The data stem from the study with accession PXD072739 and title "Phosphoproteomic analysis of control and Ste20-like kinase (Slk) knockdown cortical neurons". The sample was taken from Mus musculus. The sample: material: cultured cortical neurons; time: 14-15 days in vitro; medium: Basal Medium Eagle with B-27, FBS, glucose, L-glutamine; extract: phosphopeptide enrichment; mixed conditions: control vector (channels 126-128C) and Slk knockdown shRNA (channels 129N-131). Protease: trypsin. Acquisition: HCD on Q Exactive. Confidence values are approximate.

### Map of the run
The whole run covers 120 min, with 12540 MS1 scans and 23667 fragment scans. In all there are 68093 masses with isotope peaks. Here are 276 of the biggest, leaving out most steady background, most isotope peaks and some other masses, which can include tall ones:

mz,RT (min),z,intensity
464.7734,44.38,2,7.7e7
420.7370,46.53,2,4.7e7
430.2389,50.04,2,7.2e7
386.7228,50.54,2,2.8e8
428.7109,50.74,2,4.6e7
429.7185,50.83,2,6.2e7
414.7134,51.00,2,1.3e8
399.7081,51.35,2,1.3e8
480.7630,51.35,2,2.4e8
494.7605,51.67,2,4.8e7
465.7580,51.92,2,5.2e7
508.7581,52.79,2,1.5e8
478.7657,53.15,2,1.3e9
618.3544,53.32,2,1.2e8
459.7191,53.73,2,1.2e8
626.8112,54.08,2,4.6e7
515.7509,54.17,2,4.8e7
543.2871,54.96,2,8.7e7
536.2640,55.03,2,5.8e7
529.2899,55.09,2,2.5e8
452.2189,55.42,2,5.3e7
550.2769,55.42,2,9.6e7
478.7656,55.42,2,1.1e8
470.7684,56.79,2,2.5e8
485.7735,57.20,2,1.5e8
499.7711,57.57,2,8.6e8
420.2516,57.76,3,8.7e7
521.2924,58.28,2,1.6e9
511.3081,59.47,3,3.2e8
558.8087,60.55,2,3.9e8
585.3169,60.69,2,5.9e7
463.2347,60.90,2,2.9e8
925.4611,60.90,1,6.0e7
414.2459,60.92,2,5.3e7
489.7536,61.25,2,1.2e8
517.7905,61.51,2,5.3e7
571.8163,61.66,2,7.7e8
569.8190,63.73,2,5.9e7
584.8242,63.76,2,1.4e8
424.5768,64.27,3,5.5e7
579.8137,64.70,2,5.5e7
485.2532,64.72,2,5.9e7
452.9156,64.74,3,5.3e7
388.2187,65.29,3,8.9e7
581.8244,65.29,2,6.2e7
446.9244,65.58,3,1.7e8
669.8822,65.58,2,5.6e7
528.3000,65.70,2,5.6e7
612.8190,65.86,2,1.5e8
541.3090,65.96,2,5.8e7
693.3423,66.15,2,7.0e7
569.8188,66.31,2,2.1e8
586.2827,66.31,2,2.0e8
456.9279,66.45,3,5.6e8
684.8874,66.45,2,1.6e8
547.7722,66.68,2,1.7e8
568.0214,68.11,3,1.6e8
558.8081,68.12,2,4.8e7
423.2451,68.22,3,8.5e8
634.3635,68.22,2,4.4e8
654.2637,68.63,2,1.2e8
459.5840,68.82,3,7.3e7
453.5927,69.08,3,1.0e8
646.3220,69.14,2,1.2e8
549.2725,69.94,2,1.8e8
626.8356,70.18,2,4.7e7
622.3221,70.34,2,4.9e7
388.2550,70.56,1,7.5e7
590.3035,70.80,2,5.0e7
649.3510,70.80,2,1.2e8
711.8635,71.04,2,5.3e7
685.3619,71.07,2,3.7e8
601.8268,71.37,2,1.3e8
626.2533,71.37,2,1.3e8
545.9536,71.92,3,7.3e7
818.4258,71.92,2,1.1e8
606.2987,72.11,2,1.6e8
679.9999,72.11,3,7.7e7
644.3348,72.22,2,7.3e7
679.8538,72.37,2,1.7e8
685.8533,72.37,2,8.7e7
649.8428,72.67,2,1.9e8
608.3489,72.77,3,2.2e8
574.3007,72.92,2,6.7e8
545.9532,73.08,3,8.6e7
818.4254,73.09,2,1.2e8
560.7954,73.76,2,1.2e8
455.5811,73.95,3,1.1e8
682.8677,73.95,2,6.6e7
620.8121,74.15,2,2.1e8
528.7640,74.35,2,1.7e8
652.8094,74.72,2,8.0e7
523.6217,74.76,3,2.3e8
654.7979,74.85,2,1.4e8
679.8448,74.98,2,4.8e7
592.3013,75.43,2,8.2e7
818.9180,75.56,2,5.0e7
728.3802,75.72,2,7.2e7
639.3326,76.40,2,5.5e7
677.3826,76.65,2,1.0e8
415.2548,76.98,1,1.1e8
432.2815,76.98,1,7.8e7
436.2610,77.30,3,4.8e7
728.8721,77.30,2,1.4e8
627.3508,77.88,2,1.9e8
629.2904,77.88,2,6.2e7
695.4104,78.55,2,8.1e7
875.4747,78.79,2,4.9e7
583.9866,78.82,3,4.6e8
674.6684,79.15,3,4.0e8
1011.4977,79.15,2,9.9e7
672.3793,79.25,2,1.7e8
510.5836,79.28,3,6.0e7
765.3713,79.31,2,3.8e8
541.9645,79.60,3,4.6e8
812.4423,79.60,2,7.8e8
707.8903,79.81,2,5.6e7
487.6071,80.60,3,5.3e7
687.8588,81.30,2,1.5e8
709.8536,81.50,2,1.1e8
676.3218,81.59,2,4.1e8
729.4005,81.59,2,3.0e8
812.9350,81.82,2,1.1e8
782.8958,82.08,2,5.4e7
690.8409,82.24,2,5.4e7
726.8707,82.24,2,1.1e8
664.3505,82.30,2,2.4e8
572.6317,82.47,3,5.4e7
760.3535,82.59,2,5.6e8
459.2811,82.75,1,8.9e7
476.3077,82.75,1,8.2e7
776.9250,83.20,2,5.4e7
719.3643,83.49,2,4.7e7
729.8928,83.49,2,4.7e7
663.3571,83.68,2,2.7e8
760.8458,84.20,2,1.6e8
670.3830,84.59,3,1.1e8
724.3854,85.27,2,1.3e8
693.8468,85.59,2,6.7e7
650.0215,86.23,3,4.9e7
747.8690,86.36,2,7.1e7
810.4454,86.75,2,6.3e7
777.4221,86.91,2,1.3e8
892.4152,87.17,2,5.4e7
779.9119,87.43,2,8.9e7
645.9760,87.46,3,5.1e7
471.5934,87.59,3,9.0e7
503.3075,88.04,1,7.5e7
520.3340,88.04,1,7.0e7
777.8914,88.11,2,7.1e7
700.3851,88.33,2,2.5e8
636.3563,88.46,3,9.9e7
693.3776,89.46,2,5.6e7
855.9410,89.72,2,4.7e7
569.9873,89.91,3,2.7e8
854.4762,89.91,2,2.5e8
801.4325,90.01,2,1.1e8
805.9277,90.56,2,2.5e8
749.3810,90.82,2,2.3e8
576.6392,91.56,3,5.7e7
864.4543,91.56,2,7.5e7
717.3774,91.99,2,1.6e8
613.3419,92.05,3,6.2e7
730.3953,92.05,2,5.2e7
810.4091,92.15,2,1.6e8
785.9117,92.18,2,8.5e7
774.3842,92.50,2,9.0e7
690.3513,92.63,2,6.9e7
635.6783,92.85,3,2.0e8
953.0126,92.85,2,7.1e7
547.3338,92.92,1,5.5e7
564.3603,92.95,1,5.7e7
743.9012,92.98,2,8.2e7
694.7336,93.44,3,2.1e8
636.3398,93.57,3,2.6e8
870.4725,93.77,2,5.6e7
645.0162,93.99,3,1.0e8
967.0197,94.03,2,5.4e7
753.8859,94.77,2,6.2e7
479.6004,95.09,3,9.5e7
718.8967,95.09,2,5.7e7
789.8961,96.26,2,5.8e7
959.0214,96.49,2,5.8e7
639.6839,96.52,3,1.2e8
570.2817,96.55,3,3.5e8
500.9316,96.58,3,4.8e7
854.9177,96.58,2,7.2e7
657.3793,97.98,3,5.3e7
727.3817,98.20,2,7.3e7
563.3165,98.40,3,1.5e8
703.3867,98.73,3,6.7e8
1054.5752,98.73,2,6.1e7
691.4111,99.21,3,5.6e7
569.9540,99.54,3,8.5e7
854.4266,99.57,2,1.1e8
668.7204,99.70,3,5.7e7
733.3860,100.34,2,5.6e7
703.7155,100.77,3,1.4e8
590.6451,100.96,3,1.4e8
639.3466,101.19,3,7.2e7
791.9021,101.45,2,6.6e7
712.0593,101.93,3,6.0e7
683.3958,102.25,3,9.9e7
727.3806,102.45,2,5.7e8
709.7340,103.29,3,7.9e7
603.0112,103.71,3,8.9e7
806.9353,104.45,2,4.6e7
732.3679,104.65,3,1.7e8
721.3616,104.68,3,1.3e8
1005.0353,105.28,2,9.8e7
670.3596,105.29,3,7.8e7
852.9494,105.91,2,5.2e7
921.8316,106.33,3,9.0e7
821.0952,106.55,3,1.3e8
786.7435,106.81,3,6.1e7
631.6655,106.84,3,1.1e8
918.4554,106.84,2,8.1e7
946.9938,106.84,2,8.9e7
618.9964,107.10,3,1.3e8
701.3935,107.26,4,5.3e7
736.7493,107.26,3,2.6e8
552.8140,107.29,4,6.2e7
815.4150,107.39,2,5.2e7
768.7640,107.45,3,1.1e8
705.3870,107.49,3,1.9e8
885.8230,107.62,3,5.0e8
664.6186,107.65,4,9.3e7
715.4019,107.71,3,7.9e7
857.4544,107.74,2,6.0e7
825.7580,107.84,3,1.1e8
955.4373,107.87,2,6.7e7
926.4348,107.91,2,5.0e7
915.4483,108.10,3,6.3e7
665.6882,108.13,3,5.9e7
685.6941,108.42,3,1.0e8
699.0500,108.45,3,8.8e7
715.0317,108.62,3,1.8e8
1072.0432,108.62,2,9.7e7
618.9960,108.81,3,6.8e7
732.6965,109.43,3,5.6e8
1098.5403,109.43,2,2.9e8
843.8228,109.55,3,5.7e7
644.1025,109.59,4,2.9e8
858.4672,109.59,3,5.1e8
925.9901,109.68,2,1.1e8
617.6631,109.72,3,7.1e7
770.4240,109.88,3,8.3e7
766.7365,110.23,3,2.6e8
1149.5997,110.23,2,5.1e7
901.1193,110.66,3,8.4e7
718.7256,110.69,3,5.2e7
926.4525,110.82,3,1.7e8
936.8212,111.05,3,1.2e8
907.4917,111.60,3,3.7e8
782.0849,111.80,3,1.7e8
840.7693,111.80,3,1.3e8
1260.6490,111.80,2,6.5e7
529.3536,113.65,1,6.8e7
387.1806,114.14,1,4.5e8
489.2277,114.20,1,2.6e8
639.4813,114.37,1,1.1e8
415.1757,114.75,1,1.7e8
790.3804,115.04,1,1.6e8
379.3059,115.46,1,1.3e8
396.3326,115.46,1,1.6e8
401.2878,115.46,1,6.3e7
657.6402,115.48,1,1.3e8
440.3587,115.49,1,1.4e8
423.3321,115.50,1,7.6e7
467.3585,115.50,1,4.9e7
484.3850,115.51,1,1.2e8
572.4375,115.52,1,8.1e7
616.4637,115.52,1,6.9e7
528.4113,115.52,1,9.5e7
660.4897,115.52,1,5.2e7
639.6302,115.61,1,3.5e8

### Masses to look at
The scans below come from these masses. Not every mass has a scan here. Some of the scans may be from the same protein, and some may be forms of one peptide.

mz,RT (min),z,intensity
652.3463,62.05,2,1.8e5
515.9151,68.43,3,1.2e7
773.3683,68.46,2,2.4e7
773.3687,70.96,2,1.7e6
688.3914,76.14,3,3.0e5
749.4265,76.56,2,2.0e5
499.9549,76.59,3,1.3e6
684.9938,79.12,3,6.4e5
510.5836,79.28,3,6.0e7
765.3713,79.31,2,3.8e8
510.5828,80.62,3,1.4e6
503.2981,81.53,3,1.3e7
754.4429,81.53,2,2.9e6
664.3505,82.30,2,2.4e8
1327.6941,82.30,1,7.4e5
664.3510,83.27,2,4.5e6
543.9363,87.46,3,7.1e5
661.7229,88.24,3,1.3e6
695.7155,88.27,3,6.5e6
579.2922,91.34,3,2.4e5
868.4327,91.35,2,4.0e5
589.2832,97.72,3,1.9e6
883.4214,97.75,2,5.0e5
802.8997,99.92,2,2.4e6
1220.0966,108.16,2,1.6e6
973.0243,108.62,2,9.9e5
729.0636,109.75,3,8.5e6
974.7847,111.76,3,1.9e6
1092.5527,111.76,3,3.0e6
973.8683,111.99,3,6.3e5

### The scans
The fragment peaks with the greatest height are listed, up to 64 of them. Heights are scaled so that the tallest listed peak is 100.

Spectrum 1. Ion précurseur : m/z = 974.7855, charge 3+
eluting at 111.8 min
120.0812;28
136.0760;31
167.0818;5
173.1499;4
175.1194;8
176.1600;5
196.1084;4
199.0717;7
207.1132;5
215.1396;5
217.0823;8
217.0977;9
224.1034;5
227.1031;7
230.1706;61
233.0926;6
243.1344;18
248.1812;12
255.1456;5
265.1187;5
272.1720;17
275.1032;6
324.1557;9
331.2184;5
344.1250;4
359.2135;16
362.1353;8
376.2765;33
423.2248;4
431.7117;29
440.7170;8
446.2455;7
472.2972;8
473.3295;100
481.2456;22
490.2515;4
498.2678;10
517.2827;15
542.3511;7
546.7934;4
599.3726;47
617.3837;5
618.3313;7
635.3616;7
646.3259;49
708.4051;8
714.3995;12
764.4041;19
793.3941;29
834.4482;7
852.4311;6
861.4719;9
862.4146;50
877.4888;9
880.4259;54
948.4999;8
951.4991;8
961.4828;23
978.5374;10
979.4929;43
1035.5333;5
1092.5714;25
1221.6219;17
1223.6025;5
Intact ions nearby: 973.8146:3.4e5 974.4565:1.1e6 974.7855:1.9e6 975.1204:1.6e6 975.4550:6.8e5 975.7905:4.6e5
Sequences that fit:
1) [+229.1629]-ESAEFSVLEYSEMGSSFNGS[+79.9663]PK[+229.1629] at M+2	20%
2) [+229.1629]-ESAEFSVLEYSEMGS[+79.9663]SFNGSPK[+229.1629] at M+2	20%
3) [+229.1629]-ESAEFSVLEYS[+79.9663]EMGSSFN[+0.9840]GSPK[+229.1629] at M+1	20%
4) [+229.1629]-ESAEFSVLEYS[+79.9663]EMGSSFNGSPK[+229.1629] at M+2	15%
5) something else	25%
Peak identities (first sequence): 120.0812 imm. F, 136.0760 imm. Y, 199.0717 internal-SE-H2O, 215.1396 internal-LE-CO, 217.0823 internal-SE, 230.1706 tag ion, 243.1344 internal-LE, 331.2184 a1, 359.2135 b1, 376.2765 y1, 446.2455 b2, 473.3295 y2, 517.2827 b3, 542.3511 y3-H3PO4, 599.3726 y4-H3PO4, 618.3313 a4, 646.3259 b4, 793.3941 b5, 852.4311 a6, 862.4146 b6-H2O, 880.4259 b6, 951.4991 a7, 961.4828 b7-H2O, 979.4929 b7, 1092.5714 b8, 1221.6219 b9

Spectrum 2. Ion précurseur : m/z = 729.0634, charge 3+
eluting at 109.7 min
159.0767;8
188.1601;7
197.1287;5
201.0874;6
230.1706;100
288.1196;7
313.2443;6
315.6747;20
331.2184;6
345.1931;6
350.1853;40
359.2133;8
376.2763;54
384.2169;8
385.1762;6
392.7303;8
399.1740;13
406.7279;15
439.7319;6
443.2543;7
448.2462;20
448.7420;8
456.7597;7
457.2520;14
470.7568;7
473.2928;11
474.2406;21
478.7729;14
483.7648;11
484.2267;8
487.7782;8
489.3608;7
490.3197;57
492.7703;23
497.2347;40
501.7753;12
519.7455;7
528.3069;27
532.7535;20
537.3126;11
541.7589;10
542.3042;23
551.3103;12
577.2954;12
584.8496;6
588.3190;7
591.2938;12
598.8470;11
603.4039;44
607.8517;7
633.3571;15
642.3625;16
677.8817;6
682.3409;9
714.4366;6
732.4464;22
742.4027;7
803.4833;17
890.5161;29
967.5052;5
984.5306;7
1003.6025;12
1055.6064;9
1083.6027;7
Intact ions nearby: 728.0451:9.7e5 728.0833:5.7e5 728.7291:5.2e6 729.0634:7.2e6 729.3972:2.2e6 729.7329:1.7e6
Sequences that fit:
1) [+229.1629]-EDRS[+79.9663]LTAVLSAELNK[+229.1629] at M+1	99%
Peak identities: 159.0767 internal-SA, 201.0874 internal-AE, 230.1706 tag ion, 288.1196 internal-SAE, 315.6747 b3(2+), 331.2184 a1, 350.1853 b4-H3PO4(2+), 359.2133 b1, 376.2763 y1, 399.1740 b4(2+), 406.7279 b5-H3PO4(2+), 457.2520 b6-H3PO4(2+), 473.2928 y2-NH3, 474.2406 b2, 490.3197 y2, 492.7703 b7-H3PO4(2+), 497.2347 b6-H2O(2+), 532.7535 b7-H2O(2+), 541.7589 b7(2+), 542.3042 b8-H3PO4(2+), 591.2938 b8(2+), 598.8470 b9-H3PO4(2+), 603.4039 y3, 642.3625 b10-H3PO4(2+), 677.8817 b11-H3PO4(2+), 682.3409 b10-H2O(2+), 714.4366 y4-H2O, 732.4464 y4, 742.4027 b12-H3PO4(2+), 803.4833 y5, 890.5161 y6, 984.5306 b7-H3PO4, 1003.6025 y7, 1083.6027 b8-H3PO4

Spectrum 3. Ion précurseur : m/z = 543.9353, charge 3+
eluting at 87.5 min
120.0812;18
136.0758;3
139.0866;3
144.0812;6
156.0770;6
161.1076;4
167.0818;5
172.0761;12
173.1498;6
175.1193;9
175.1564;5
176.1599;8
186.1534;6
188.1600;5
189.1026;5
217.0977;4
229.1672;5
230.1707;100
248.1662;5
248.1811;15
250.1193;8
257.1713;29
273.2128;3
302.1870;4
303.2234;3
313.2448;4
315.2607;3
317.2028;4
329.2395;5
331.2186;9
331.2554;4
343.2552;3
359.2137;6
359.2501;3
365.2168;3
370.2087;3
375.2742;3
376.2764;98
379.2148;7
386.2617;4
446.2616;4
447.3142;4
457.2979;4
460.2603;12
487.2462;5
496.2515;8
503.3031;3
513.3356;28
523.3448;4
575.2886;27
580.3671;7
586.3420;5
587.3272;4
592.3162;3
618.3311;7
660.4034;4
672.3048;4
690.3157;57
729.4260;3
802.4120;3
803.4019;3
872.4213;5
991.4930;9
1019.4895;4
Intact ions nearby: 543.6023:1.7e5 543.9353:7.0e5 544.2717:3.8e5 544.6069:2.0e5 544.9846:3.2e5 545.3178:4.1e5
Sequences that fit:
1) [+229.1629]-TEDDLS[+79.9663]FHK[+229.1629]	98%
Peak identities: 120.0812 imm. F, 230.1707 tag ion, 257.1713 y2(2+), 303.2234 a1, 331.2186 b1, 359.2501 y1-NH3, 365.2168 y4-H3PO4(2+), 376.2764 y1, 460.2603 b2, 513.3356 y2, 575.2886 b3, 660.4034 y3, 672.3048 b4-H2O, 690.3157 b4, 729.4260 y4-H3PO4, 803.4019 b5, 872.4213 b6-H3PO4, 1019.4895 b7-H3PO4

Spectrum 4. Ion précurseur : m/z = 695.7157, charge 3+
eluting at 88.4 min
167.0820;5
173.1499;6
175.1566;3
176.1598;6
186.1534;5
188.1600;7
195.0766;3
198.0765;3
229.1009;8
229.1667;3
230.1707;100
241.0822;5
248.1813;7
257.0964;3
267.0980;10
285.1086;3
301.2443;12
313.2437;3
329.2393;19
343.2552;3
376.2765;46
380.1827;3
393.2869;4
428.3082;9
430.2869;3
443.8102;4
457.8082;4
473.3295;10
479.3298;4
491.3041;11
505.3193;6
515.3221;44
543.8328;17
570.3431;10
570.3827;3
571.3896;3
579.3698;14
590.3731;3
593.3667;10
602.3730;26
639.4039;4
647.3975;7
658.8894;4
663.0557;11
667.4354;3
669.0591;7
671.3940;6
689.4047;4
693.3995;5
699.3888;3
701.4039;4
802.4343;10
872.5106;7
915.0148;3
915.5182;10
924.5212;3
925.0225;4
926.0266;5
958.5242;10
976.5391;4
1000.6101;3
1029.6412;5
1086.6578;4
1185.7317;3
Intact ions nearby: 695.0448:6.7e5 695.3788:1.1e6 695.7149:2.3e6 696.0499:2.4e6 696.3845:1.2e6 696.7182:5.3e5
Sequences that fit:
1) [+229.1629]-VVK[+229.1629]EDGVMS[+79.9663]PEK[+229.1629]	99%
Peak identities: 230.1707 tag ion, 301.2443 a1, 329.2393 b1, 376.2765 y1, 393.2869 b3(2+), 428.3082 b2, 457.8082 b4(2+), 505.3193 y2, 515.3221 b5(2+), 543.8328 b6(2+), 593.3667 b7(2+), 602.3730 y3, 658.8894 b8(2+), 663.0557 precursor-H3PO4(3+), 671.3940 y4-H3PO4, 693.3995 b9-H3PO4(2+), 701.4039 internal-VK[+229.1629]ED, 802.4343 y5-H3PO4, 958.5242 y7-H3PO4, 1029.6412 b5, 1086.6578 b6, 1185.7317 b7

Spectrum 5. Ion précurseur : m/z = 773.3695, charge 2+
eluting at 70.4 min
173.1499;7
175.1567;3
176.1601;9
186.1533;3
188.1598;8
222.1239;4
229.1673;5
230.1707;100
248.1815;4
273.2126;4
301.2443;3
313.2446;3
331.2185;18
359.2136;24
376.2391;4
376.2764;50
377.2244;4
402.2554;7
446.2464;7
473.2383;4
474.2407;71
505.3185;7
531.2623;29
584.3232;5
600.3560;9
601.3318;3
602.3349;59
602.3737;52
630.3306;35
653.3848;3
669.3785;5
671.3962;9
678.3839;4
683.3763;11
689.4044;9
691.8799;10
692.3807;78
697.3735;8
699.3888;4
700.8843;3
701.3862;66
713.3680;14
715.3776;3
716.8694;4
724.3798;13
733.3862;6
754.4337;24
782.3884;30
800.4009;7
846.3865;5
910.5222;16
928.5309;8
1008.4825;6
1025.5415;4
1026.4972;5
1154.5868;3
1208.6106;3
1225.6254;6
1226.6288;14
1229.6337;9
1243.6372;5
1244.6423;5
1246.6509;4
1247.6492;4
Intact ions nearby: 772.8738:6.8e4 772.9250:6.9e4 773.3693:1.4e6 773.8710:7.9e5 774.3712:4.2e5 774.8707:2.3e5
Relative to scan 4, this peptide measures about 539.40 Da lighter. Recurring here: that scan's y1, y2 and y3.
Sequences that fit:
1) [+229.1629]-EDGVM[+15.9949]S[+79.9663]PEK[+229.1629]	99%
Peak identities: 230.1707 tag ion, 331.2185 a1, 359.2136 b1, 376.2764 y1, 446.2464 a2, 474.2407 b2, 505.3185 y2, 531.2623 b3, 602.3349 a4, 602.3737 y3, 630.3306 b4, 671.3962 y4-H3PO4, 713.3680 b5-CH4SO, 724.3798 precursor-H3PO4(2+), 846.3865 b6-H3PO4

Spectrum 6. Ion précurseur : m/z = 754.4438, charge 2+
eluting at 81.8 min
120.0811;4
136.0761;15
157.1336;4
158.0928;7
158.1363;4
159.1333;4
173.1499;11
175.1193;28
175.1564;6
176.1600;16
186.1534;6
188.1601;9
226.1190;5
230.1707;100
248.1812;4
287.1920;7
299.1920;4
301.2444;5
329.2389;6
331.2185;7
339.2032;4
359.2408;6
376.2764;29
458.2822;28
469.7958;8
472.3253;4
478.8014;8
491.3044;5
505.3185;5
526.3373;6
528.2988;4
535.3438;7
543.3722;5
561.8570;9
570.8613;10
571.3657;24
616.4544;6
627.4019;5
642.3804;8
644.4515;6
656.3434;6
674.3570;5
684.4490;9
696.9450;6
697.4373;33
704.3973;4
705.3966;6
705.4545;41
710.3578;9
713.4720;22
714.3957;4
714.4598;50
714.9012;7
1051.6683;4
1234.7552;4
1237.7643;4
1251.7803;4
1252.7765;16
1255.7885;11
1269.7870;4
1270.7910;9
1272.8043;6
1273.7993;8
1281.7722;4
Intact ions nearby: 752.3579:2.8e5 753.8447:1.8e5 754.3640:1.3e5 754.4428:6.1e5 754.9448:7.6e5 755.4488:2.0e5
Sequences that fit:
1) [+229.1629]-GK[+229.1629]S[+79.9663]PQLALR	99%
Peak identities: 158.0928 y1-NH3, 175.1193 y1, 230.1707 tag ion, 287.1920 b1, 339.2032 internal-PQL, 359.2408 y3, 469.7958 b5-H3PO4(2+), 472.3253 y4, 526.3373 b6-H3PO4(2+), 561.8570 b7-H3PO4(2+), 616.4544 a2, 644.4515 b2, 697.4373 y6, 705.4545 precursor-H3PO4(2+), 713.4720 b3-H3PO4, 1051.6683 b6-H3PO4

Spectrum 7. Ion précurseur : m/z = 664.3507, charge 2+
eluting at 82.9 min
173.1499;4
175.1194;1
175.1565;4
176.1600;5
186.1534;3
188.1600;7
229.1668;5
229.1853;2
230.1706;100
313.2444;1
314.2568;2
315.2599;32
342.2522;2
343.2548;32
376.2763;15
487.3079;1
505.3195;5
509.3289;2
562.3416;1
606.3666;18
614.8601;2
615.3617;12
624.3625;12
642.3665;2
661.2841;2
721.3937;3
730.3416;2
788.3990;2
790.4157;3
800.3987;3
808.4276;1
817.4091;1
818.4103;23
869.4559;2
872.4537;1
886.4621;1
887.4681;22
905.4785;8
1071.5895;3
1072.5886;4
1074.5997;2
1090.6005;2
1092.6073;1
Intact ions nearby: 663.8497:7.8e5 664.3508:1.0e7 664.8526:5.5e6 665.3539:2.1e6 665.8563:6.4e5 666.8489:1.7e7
Sequences that fit:
1) [+229.1629]-LPS[+79.9663]DTEK[+229.1629]	99%
Peak identities: 230.1706 tag ion, 315.2599 a1, 343.2548 b1, 376.2763 y1, 487.3079 y2-H2O, 505.3195 y2, 509.3289 b3-H3PO4, 606.3666 y3, 615.3617 precursor-H3PO4(2+), 624.3625 b4-H3PO4, 721.3937 y4, 790.4157 y5-H3PO4, 887.4681 y6-H3PO4

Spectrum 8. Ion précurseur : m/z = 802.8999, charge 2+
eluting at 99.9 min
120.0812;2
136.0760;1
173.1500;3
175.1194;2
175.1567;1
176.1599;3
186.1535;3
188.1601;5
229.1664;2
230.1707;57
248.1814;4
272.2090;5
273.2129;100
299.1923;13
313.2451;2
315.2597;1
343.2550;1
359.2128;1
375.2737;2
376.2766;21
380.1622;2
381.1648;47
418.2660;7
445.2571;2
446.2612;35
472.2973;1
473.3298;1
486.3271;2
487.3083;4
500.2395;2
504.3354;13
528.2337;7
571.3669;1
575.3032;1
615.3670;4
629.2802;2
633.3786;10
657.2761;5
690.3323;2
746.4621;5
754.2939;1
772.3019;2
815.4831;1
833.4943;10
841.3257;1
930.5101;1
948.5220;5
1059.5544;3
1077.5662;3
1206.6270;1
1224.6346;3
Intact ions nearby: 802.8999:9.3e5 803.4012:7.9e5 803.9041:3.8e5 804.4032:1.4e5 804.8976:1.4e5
Sequences that fit:
1) [+229.1629]-C[+47.9847]FEDSLEQK[+229.1629]	90%
Peak identities: 120.0812 imm. F, 230.1707 tag ion, 376.2766 y1, 381.1648 b1, 486.3271 y2-H2O, 487.3083 y2-NH3, 500.2395 a2, 504.3354 y2, 528.2337 b2, 615.3670 y3-H2O, 629.2802 a3, 633.3786 y3, 657.2761 b3, 746.4621 y4, 754.2939 b4-H2O, 772.3019 b4, 815.4831 y5-H2O, 833.4943 y5, 841.3257 b5-H2O, 930.5101 y6-H2O, 948.5220 y6, 1059.5544 y7-H2O, 1077.5662 y7, 1206.6270 y8-H2O, 1224.6346 y8

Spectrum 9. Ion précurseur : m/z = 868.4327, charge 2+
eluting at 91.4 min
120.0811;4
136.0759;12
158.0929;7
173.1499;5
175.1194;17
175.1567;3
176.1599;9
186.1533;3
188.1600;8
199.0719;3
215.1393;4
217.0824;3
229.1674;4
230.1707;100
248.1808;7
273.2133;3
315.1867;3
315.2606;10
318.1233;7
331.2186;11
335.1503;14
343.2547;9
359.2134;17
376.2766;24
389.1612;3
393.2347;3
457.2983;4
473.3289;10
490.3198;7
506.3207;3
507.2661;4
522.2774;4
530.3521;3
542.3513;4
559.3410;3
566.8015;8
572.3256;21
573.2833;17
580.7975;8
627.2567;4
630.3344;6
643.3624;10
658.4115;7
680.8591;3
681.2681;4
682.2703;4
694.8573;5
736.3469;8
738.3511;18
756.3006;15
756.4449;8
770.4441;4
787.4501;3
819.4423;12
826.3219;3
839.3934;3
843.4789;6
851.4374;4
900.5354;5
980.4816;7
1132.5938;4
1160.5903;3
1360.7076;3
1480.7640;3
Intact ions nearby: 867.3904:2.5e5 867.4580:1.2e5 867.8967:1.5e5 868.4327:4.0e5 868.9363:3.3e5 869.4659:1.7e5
Sequences that fit:
1) [+229.1629]-EYTDLEVS[+79.9663]NK[+229.1629]	99%
Peak identities: 136.0759 imm. Y, 230.1707 tag ion, 331.2186 a1, 359.2134 b1, 376.2766 y1, 490.3198 y2, 522.2774 b2, 559.3410 y3-H3PO4, 658.4115 y4-H3PO4, 738.3511 b4, 787.4501 y5-H3PO4, 819.4423 precursor-H3PO4(2+), 851.4374 b5, 900.5354 y6-H3PO4, 980.4816 b6

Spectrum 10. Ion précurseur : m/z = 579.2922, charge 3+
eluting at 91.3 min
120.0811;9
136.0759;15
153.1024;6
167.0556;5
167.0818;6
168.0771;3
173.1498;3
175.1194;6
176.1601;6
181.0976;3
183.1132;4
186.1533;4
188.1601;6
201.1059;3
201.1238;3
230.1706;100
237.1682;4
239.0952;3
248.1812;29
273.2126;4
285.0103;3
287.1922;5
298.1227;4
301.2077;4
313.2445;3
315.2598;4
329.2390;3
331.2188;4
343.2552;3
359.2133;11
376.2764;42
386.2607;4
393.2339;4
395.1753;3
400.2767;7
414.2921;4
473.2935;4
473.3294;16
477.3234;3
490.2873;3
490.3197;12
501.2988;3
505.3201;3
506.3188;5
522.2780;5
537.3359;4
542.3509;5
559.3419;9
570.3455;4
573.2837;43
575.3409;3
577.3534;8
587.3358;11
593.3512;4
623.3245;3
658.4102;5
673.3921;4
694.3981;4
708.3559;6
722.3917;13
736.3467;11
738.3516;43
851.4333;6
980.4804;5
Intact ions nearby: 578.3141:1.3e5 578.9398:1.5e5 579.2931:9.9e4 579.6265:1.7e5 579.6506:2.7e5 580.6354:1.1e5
Same neutral mass as scan 9, at another charge and at about the same time. Shared peaks include that scan's b1, b2, b4, b5, b6, y1 and y2.
Sequences that fit:
1) [+229.1629]-EYTDLEVS[+79.9663]NK[+229.1629]	99%
Peak identities: 136.0759 imm. Y, 230.1706 tag ion, 331.2188 a1, 359.2133 b1, 376.2764 y1, 473.2935 y2-NH3, 490.3197 y2, 522.2780 b2, 559.3419 y3-H3PO4, 573.2837 precursor-H2O(3+), 623.3245 b3, 658.4102 y4-H3PO4, 738.3516 b4, 851.4333 b5, 980.4804 b6

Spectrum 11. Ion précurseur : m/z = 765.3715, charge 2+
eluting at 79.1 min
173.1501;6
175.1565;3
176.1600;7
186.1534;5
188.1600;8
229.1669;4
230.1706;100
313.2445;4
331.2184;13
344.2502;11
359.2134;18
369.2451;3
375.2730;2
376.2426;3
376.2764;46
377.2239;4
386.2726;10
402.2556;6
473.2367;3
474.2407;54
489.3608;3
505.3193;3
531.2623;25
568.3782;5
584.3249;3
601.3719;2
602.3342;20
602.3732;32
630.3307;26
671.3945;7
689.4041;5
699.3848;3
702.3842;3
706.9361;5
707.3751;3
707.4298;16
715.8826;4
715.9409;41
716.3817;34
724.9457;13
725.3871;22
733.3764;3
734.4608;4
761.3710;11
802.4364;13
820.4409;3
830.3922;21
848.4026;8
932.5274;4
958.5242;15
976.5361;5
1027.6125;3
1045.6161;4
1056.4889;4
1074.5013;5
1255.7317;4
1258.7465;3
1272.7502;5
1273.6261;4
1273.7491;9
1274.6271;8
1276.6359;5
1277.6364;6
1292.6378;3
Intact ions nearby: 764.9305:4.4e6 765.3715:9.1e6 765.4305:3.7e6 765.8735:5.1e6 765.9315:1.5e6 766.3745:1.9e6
Compared with scan 5, this peptide measures about 16.00 Da lighter. Recurring here: scan 5's b1, b2, b3, b4, y1, y2 and y3.
Sequences that fit:
1) [+229.1629]-EDGVMS[+79.9663]PEK[+229.1629]	99%
Peak identities: 230.1706 tag ion, 331.2184 a1, 359.2134 b1, 376.2764 y1, 474.2407 b2, 505.3193 y2, 531.2623 b3, 602.3342 a4, 602.3732 y3, 630.3307 b4, 671.3945 y4-H3PO4, 716.3817 precursor-H3PO4(2+), 733.3764 a5, 761.3710 b5, 802.4364 y5-H3PO4, 830.3922 b6-H3PO4, 958.5242 y7-H3PO4

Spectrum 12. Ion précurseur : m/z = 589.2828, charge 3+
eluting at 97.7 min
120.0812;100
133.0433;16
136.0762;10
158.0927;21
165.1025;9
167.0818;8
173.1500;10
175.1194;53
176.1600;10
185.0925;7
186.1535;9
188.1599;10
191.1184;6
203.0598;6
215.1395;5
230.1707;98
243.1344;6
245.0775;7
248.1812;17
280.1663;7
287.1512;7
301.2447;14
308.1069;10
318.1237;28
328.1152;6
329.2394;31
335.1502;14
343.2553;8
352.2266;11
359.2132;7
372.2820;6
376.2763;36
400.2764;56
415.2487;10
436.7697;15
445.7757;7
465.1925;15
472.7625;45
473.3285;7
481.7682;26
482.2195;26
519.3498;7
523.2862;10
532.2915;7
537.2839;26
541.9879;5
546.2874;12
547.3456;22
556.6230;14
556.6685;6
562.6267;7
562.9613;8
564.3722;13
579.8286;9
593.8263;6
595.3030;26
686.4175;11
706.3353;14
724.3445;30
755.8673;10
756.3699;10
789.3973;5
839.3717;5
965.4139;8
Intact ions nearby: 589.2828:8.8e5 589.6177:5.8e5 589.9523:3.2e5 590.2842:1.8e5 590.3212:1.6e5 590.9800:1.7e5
Sequences that fit:
1) [+229.1629]-VAFRGS[+79.9663]DEIFC[+57.0215]R	99%
Peak identities: 120.0812 imm. F, 133.0433 imm. C(cam), 158.0927 y1-NH3, 175.1194 y1, 215.1395 internal-EI-CO, 230.1707 tag ion, 243.1344 internal-EI, 245.0775 internal-DE, 301.2447 a1, 308.1069 internal-FC[+57.0215], 318.1237 y2-NH3, 329.2394 b1, 335.1502 y2, 352.2266 b4(2+), 372.2820 a2, 400.2764 b2, 415.2487 b6-H3PO4(2+), 465.1925 y3-NH3, 472.7625 b7-H3PO4(2+), 482.2195 y3, 519.3498 a3, 537.2839 b8-H3PO4(2+), 547.3456 b3, 556.6230 precursor-H3PO4(3+), 593.8263 b9-H3PO4(2+), 595.3030 y4, 686.4175 b4-NH3, 706.3353 y5-H2O, 724.3445 y5, 839.3717 y6, 965.4139 y8-H3PO4

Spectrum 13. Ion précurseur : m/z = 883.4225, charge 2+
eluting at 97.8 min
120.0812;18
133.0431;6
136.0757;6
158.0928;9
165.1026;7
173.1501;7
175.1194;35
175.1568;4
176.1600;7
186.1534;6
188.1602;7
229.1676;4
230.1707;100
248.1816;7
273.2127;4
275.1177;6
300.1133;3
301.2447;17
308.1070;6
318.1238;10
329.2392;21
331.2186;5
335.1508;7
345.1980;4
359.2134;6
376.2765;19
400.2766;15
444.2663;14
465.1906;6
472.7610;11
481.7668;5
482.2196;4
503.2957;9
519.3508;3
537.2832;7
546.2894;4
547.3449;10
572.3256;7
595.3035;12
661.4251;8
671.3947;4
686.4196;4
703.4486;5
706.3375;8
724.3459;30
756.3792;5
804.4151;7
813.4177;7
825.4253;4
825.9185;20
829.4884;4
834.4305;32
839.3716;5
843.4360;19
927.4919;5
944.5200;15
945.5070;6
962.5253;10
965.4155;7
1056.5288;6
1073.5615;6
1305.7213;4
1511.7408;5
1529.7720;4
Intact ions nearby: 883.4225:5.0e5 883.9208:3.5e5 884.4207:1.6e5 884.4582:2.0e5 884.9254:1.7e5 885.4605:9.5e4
The same neutral mass as scan 12, at another charge and at about the same time. Shared peaks include scan 12's b2, b3, y1, y2, y3, y4, y5 and y6.
Sequences that fit:
1) [+229.1629]-VAFRGS[+79.9663]DEIFC[+57.0215]R	99%
Peak identities: 120.0812 imm. F, 133.0431 imm. C(cam), 158.0928 y1-NH3, 175.1194 y1, 230.1707 tag ion, 301.2447 a1, 308.1070 internal-FC[+57.0215], 318.1238 y2-NH3, 329.2392 b1, 335.1508 y2, 400.2766 b2, 465.1906 y3-NH3, 472.7610 b7-H3PO4(2+), 482.2196 y3, 519.3508 a3, 537.2832 b8-H3PO4(2+), 547.3449 b3, 595.3035 y4, 686.4196 b4-NH3, 703.4486 b4, 706.3375 y5-H2O, 724.3459 y5, 829.4884 b6-H3PO4, 834.4305 precursor-H3PO4(2+), 839.3716 y6, 944.5200 b7-H3PO4, 965.4155 y8-H3PO4, 1073.5615 b8-H3PO4

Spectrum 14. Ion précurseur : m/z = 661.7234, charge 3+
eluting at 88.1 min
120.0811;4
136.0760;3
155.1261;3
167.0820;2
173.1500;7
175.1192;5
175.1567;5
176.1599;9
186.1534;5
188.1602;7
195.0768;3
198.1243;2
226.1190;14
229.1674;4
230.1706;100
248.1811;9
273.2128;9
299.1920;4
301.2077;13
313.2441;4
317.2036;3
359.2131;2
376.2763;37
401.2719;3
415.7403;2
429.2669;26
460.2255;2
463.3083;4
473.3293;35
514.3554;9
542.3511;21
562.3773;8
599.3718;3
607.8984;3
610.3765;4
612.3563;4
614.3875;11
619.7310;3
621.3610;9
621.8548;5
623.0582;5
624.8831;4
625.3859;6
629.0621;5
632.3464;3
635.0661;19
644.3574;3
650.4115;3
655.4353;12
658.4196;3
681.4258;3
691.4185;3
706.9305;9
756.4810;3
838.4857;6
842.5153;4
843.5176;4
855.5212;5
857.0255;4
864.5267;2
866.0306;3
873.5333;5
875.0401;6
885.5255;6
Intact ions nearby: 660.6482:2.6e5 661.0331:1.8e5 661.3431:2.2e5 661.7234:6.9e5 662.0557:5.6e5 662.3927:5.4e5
Sequences that fit:
1) [+229.1629]-AQIITEK[+229.1629]TS[+79.9663]PK[+229.1629]	85%
2) [+229.1629]-AQIITEK[+229.1629]T[+79.9663]SPK[+229.1629]	10%
Peak identities (first sequence): 230.1706 tag ion, 273.2128 a1, 301.2077 b1, 376.2763 y1, 401.2719 a2, 429.2669 b2, 473.3293 y2, 514.3554 a3, 542.3511 b3, 629.0621 precursor-H3PO4(3+), 655.4353 b4, 706.9305 b9-H3PO4(2+), 756.4810 b5, 885.5255 b6

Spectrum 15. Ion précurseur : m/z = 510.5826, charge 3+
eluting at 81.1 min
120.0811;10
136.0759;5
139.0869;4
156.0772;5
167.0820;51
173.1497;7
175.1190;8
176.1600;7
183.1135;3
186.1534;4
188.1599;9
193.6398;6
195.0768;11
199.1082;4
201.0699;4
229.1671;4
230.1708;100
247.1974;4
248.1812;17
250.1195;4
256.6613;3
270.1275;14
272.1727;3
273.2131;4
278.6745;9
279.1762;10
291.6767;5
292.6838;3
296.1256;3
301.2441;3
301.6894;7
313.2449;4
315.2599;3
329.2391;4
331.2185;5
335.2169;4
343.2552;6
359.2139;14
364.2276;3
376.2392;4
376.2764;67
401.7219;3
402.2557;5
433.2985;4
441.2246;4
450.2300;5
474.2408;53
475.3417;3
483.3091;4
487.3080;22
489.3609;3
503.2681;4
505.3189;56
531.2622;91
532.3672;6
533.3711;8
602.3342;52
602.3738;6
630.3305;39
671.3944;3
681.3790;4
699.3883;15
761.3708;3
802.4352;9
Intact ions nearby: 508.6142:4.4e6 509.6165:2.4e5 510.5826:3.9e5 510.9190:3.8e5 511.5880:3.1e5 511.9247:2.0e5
Same neutral mass as scan 11, in a different charge state, but 2 min later. The peaks in common include scan 11's b1, b2, b3, b4, b5, y1, y2 and y3.
Sequences that fit:
1) [+229.1629]-EDGVMS[+79.9663]PEK[+229.1629]	99%
Peak identities: 230.1708 tag ion, 292.6838 y3-H2O(2+), 301.6894 y3(2+), 331.2185 a1, 359.2139 b1, 376.2764 y1, 401.7219 y5-H3PO4(2+), 474.2408 b2, 487.3080 y2-H2O, 503.2681 a3, 505.3189 y2, 531.2622 b3, 602.3342 a4, 602.3738 y3, 630.3305 b4, 671.3944 y4-H3PO4, 761.3708 b5, 802.4352 y5-H3PO4

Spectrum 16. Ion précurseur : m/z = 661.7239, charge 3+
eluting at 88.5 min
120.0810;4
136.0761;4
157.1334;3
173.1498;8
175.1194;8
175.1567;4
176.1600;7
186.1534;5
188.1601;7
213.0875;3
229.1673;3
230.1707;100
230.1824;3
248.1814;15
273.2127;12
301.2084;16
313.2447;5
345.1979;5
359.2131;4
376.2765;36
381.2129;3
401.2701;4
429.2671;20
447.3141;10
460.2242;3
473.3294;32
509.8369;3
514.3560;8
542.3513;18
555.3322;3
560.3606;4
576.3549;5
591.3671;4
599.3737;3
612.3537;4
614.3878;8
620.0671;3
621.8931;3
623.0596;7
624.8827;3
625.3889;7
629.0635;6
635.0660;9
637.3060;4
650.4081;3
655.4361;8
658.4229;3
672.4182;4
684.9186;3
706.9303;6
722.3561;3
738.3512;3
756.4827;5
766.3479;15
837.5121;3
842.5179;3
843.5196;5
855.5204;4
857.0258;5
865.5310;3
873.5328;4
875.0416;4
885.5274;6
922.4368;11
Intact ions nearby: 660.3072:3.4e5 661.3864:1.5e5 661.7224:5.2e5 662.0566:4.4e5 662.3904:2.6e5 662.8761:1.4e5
The same precursor as scan 14 and at about the same time. A modification may sit on another residue here, which would move the fragments between the two sites. Shared peaks include scan 14's b1, b2, b3, b4, b5, b6, y1 and y2.
Sequences that fit:
1) [+229.1629]-AQIITEK[+229.1629]T[+79.9663]SPK[+229.1629]	80%
2) [+229.1629]-AQIITEK[+229.1629]TS[+79.9663]PK[+229.1629]	15%
Peak identities (first sequence): 230.1707 tag ion, 273.2127 a1, 301.2084 b1, 376.2765 y1, 401.2701 a2, 429.2671 b2, 473.3294 y2, 514.3560 a3, 542.3513 b3, 560.3606 y3, 621.8931 b7(2+), 629.0635 precursor-H3PO4(3+), 655.4361 b4, 672.4182 y8-H3PO4(2+), 706.9303 b9-H3PO4(2+), 756.4827 b5, 885.5274 b6

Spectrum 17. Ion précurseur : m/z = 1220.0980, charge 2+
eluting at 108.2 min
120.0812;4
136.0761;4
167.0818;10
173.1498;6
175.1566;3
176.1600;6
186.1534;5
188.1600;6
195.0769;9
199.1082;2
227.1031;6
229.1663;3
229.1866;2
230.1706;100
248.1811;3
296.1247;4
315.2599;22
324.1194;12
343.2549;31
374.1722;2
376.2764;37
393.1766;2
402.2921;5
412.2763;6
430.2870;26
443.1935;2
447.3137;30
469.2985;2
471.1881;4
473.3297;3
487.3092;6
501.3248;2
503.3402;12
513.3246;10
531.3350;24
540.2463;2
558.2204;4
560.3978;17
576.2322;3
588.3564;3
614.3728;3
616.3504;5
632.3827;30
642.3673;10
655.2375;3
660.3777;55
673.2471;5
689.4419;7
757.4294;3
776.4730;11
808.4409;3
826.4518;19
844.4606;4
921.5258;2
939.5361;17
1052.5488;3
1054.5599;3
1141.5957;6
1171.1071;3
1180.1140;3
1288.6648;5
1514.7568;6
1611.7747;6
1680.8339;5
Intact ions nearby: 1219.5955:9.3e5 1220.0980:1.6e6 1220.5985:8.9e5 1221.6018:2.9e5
Sequences that fit:
1) [+229.1629]-LSTEPSPEFS[+79.9663]N[+0.9840]YSEIAK[+229.1629] at M+1	90%
Peak identities: 120.0812 imm. F, 136.0761 imm. Y, 199.1082 internal-EP-CO, 227.1031 internal-EP, 230.1706 tag ion, 315.2599 a1, 343.2549 b1, 374.1722 internal-PEF, 376.2764 y1, 402.2921 a2, 412.2763 b2-H2O, 430.2870 b2, 447.3137 y2, 503.3402 a3, 513.3246 b3-H2O, 531.3350 b3, 560.3978 y3, 632.3827 a4, 642.3673 b4-H2O, 660.3777 b4, 689.4419 y4, 757.4294 b5, 776.4730 y5, 826.4518 b6-H2O, 844.4606 b6, 921.5258 y6-H2O, 939.5361 y6, 1052.5488 b8-H2O, 1054.5599 y7, 1680.8339 y13-H3PO4

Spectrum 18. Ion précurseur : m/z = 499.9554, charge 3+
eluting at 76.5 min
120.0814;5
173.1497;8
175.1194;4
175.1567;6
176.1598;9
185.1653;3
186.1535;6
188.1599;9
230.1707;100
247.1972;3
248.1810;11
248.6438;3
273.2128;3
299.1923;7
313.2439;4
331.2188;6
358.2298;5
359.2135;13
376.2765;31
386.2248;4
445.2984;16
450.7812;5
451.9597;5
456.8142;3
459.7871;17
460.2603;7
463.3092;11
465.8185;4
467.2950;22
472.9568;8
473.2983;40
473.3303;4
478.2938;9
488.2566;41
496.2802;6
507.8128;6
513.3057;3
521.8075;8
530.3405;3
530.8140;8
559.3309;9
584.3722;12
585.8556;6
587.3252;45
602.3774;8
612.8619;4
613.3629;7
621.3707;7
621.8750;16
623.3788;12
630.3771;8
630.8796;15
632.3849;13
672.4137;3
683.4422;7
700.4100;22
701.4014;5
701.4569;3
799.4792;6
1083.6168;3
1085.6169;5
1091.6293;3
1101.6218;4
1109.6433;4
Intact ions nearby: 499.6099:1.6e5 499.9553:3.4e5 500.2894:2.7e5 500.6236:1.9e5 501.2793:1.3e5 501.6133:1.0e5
Sequences that fit:
1) [+229.1629]-EEVIVRS[+79.9663]K[+229.1629]	99%
Peak identities: 230.1707 tag ion, 331.2188 a1, 359.2135 b1, 376.2765 y1, 445.2984 y2-H3PO4, 456.8142 y6-H3PO4(2+), 460.2603 a2, 467.2950 precursor-H3PO4(3+), 478.2938 b6(2+), 488.2566 b2, 559.3309 a3, 587.3252 b3, 672.4137 a4, 700.4100 b4, 799.4792 b5

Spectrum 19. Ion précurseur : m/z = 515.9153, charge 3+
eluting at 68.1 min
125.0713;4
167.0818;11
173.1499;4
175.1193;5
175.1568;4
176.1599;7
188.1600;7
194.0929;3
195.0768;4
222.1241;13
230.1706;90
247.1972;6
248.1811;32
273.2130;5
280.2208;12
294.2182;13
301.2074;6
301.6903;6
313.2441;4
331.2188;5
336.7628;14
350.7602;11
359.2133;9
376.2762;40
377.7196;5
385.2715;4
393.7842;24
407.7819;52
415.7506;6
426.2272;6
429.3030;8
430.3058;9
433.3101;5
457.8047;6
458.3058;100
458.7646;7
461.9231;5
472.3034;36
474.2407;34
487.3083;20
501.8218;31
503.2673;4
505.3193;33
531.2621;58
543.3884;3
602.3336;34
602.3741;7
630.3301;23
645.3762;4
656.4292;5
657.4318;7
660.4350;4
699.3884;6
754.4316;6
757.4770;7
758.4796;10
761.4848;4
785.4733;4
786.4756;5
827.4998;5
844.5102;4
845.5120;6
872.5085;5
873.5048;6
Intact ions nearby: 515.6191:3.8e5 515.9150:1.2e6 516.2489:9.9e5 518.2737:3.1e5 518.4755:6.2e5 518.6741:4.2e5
The same neutral mass as scan 5, at another charge, but 2 min earlier. Recurring here: scan 5's b1, b2, b3, b4, y1, y2 and y3.
Sequences that fit:
1) [+229.1629]-EDGVM[+15.9949]S[+79.9663]PEK[+229.1629]	99%
Peak identities: 230.1706 tag ion, 301.6903 y3(2+), 331.2188 a1, 359.2133 b1, 376.2762 y1, 474.2407 b2, 487.3083 y2-H2O, 503.2673 a3, 505.3193 y2, 531.2621 b3, 602.3336 a4, 602.3741 y3, 630.3301 b4

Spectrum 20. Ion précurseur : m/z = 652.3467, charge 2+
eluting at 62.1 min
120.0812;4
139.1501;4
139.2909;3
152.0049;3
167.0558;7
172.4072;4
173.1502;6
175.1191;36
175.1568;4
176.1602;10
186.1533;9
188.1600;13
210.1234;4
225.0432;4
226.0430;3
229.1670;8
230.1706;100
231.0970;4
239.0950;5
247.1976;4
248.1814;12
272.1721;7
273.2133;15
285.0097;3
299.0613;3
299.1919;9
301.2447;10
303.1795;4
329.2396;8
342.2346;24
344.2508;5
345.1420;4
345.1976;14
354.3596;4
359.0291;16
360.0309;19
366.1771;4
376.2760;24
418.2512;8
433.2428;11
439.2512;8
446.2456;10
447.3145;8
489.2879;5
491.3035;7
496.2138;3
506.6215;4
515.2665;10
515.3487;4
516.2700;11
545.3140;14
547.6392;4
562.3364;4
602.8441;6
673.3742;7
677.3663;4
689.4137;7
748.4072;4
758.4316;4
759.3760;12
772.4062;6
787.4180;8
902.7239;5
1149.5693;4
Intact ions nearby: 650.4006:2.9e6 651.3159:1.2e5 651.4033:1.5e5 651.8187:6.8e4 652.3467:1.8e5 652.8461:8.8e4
Sequences that fit: no peptide assigned

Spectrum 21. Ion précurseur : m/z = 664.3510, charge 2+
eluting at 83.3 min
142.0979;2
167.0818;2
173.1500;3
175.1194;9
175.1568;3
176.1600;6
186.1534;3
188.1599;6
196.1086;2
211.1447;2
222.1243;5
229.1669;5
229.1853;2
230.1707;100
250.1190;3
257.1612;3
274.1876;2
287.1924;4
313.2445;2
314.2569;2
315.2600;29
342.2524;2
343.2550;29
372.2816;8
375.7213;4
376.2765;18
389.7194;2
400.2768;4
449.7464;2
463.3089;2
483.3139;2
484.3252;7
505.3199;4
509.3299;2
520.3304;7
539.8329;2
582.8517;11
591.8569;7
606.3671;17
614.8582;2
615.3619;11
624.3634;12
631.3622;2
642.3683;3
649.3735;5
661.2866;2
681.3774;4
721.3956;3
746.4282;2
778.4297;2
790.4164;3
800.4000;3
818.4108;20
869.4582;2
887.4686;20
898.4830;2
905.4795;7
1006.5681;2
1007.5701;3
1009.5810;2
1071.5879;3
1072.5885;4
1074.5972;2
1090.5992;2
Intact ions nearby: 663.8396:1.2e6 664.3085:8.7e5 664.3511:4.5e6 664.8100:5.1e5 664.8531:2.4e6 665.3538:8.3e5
Same precursor as scan 7 and at about the same time. The peaks in common include that scan's b1, y1, y2, y3 and y4.
Sequences that fit:
1) [+229.1629]-LPS[+79.9663]DTEK[+229.1629]	99%
Peak identities: 230.1707 tag ion, 315.2600 a1, 343.2550 b1, 376.2765 y1, 505.3199 y2, 509.3299 b3-H3PO4, 606.3671 y3, 615.3619 precursor-H3PO4(2+), 721.3956 y4, 790.4164 y5-H3PO4, 887.4686 y6-H3PO4

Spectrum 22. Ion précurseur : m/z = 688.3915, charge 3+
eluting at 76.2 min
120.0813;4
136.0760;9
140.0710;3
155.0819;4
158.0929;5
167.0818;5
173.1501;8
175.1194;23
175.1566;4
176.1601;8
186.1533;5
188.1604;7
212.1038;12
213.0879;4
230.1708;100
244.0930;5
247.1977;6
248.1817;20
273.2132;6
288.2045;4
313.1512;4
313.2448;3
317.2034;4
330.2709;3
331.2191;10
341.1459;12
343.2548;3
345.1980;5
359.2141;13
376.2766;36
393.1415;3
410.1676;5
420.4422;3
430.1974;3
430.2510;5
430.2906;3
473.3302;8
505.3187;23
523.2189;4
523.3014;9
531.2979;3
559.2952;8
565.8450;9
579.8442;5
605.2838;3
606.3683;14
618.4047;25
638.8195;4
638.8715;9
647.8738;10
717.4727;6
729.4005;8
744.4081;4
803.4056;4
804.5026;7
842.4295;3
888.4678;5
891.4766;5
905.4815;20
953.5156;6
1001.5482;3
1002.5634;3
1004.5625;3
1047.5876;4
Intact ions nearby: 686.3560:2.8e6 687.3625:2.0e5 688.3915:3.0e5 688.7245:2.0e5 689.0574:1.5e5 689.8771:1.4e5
Compared with scan 21, the neutral mass is about 735.47 Da heavier. The peaks in common include that scan's y1, y2 and y3.
Sequences that fit:
1) [+229.1629]-EAEEK[+229.1629]LPSDTEK[+229.1629]	90%
Peak identities: 230.1708 tag ion, 331.2191 a1, 359.2141 b1, 376.2766 y1, 430.2510 b2, 505.3187 y2, 523.3014 b5(2+), 531.2979 a3, 559.2952 b3, 579.8442 b6(2+), 606.3683 y3, 729.4005 b9(2+), 905.4815 y6

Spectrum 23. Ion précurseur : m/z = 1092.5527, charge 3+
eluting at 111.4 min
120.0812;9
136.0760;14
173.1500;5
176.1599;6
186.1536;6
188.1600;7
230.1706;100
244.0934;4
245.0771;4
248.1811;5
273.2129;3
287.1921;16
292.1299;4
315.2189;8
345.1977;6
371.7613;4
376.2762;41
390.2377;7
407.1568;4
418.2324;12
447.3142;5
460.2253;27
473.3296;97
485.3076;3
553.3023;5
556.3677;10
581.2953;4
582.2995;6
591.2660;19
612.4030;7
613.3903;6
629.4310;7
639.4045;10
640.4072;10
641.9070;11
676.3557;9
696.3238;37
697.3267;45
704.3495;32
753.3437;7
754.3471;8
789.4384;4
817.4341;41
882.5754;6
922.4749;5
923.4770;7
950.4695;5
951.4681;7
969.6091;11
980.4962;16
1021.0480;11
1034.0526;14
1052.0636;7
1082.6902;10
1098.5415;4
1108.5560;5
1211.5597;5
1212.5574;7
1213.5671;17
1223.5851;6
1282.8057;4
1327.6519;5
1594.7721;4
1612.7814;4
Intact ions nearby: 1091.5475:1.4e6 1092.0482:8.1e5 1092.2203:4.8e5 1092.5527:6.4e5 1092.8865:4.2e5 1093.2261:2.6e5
Sequences that fit:
1) [+229.1629]-DDMLLYQDEEALNDSIISGT[+79.9663]LPRK[+229.1629] at M+1	65%
2) [+229.1629]-DDMLLYQDEEALNDSIIS[+79.9663]GTLPRK[+229.1629] at M+1	30%
Peak identities (first sequence): 136.0760 imm. Y, 230.1706 tag ion, 315.2189 y3(2+), 345.1977 b1, 371.7613 y4(2+), 376.2762 y1, 390.2377 internal-LLY, 407.1568 internal-YQD, 460.2253 b2, 485.3076 y7-H3PO4(2+), 591.2660 b3, 612.4030 y3-NH3, 629.4310 y3, 641.9070 y10-H3PO4(2+), 676.3557 a4, 704.3495 b4, 789.4384 a5, 817.4341 b5, 882.5754 y6-H3PO4, 969.6091 y7-H3PO4, 980.4962 b6, 1082.6902 y8-H3PO4, 1108.5560 b7, 1223.5851 b8, 1282.8057 y10-H3PO4

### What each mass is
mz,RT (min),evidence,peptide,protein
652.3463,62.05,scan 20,unlabelled,-
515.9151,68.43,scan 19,[+229.1629]-EDGVM[+15.9949]S[+79.9663]PEK[+229.1629],Rtn4
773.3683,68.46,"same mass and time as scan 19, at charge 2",[+229.1629]-EDGVM[+15.9949]S[+79.9663]PEK[+229.1629],Rtn4
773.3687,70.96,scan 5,[+229.1629]-EDGVM[+15.9949]S[+79.9663]PEK[+229.1629],Rtn4
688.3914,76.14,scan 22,[+229.1629]-EAEEK[+229.1629]LPSDTEK[+229.1629],Rtn4
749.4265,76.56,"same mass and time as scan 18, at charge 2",[+229.1629]-EEVIVRS[+79.9663]K[+229.1629],Rtn4
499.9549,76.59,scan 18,[+229.1629]-EEVIVRS[+79.9663]K[+229.1629],Rtn4
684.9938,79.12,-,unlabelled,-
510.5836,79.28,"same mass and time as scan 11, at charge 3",[+229.1629]-EDGVMS[+79.9663]PEK[+229.1629],Rtn4
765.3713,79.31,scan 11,[+229.1629]-EDGVMS[+79.9663]PEK[+229.1629],Rtn4
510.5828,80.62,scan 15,[+229.1629]-EDGVMS[+79.9663]PEK[+229.1629],Rtn4
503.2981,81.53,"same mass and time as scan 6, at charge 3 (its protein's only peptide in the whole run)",[+229.1629]-GK[+229.1629]S[+79.9663]PQLALR,Ubxn6 (rests on one peptide)
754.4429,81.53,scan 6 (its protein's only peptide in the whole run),[+229.1629]-GK[+229.1629]S[+79.9663]PQLALR,Ubxn6 (rests on one peptide)
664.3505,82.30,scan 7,[+229.1629]-LPS[+79.9663]DTEK[+229.1629],Rtn4
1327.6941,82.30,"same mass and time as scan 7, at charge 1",[+229.1629]-LPS[+79.9663]DTEK[+229.1629],Rtn4
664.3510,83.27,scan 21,[+229.1629]-LPS[+79.9663]DTEK[+229.1629],Rtn4
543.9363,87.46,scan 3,[+229.1629]-TEDDLS[+79.9663]FHK[+229.1629],Fyn
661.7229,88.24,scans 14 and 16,[+229.1629]-AQIITEK[+229.1629]TS[+79.9663]PK[+229.1629] (site uncertain),Rtn4
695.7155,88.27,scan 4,[+229.1629]-VVK[+229.1629]EDGVMS[+79.9663]PEK[+229.1629],Rtn4
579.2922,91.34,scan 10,[+229.1629]-EYTDLEVS[+79.9663]NK[+229.1629],Rtn4
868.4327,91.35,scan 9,[+229.1629]-EYTDLEVS[+79.9663]NK[+229.1629],Rtn4
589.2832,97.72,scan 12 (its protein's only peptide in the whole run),[+229.1629]-VAFRGS[+79.9663]DEIFC[+57.0215]R,Rapgefl1 (rests on one peptide)
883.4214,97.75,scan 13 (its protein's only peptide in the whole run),[+229.1629]-VAFRGS[+79.9663]DEIFC[+57.0215]R,Rapgefl1 (rests on one peptide)
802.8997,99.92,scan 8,[+229.1629]-C[+47.9847]FEDSLEQK[+229.1629],Rtn4
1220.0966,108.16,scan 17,[+229.1629]-LSTEPSPEFS[+79.9663]N[+0.9840]YSEIAK[+229.1629] at M+1,Rtn4
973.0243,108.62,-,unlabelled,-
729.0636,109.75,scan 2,[+229.1629]-EDRS[+79.9663]LTAVLSAELNK[+229.1629] at M+1,Rtn4
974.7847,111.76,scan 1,[+229.1629]-ESAEFSVLEYSEMGSSFNGS[+79.9663]PK[+229.1629] at M+2 (only a guess),"Rtn4, if the peptide is right"
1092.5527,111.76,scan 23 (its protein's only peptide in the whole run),[+229.1629]-DDMLLYQDEEALNDSIISGT[+79.9663]LPRK[+229.1629] at M+1 (site uncertain),Phactr3 (rests on one peptide)
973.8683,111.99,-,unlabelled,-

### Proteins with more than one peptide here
- Scans 2, 4, 5, 7, 8, 9, 10, 11, 14, 15, 16, 17, 18, 19, 21 and 22: 10 peptides of Reticulon-4 (Rtn4, Q99P72). These scans cover residues 305-312, 336-347, 404-412, 481-491, 685-701, 860-869 and 946-972 of its 1162 residues. Scan 1 may belong here too.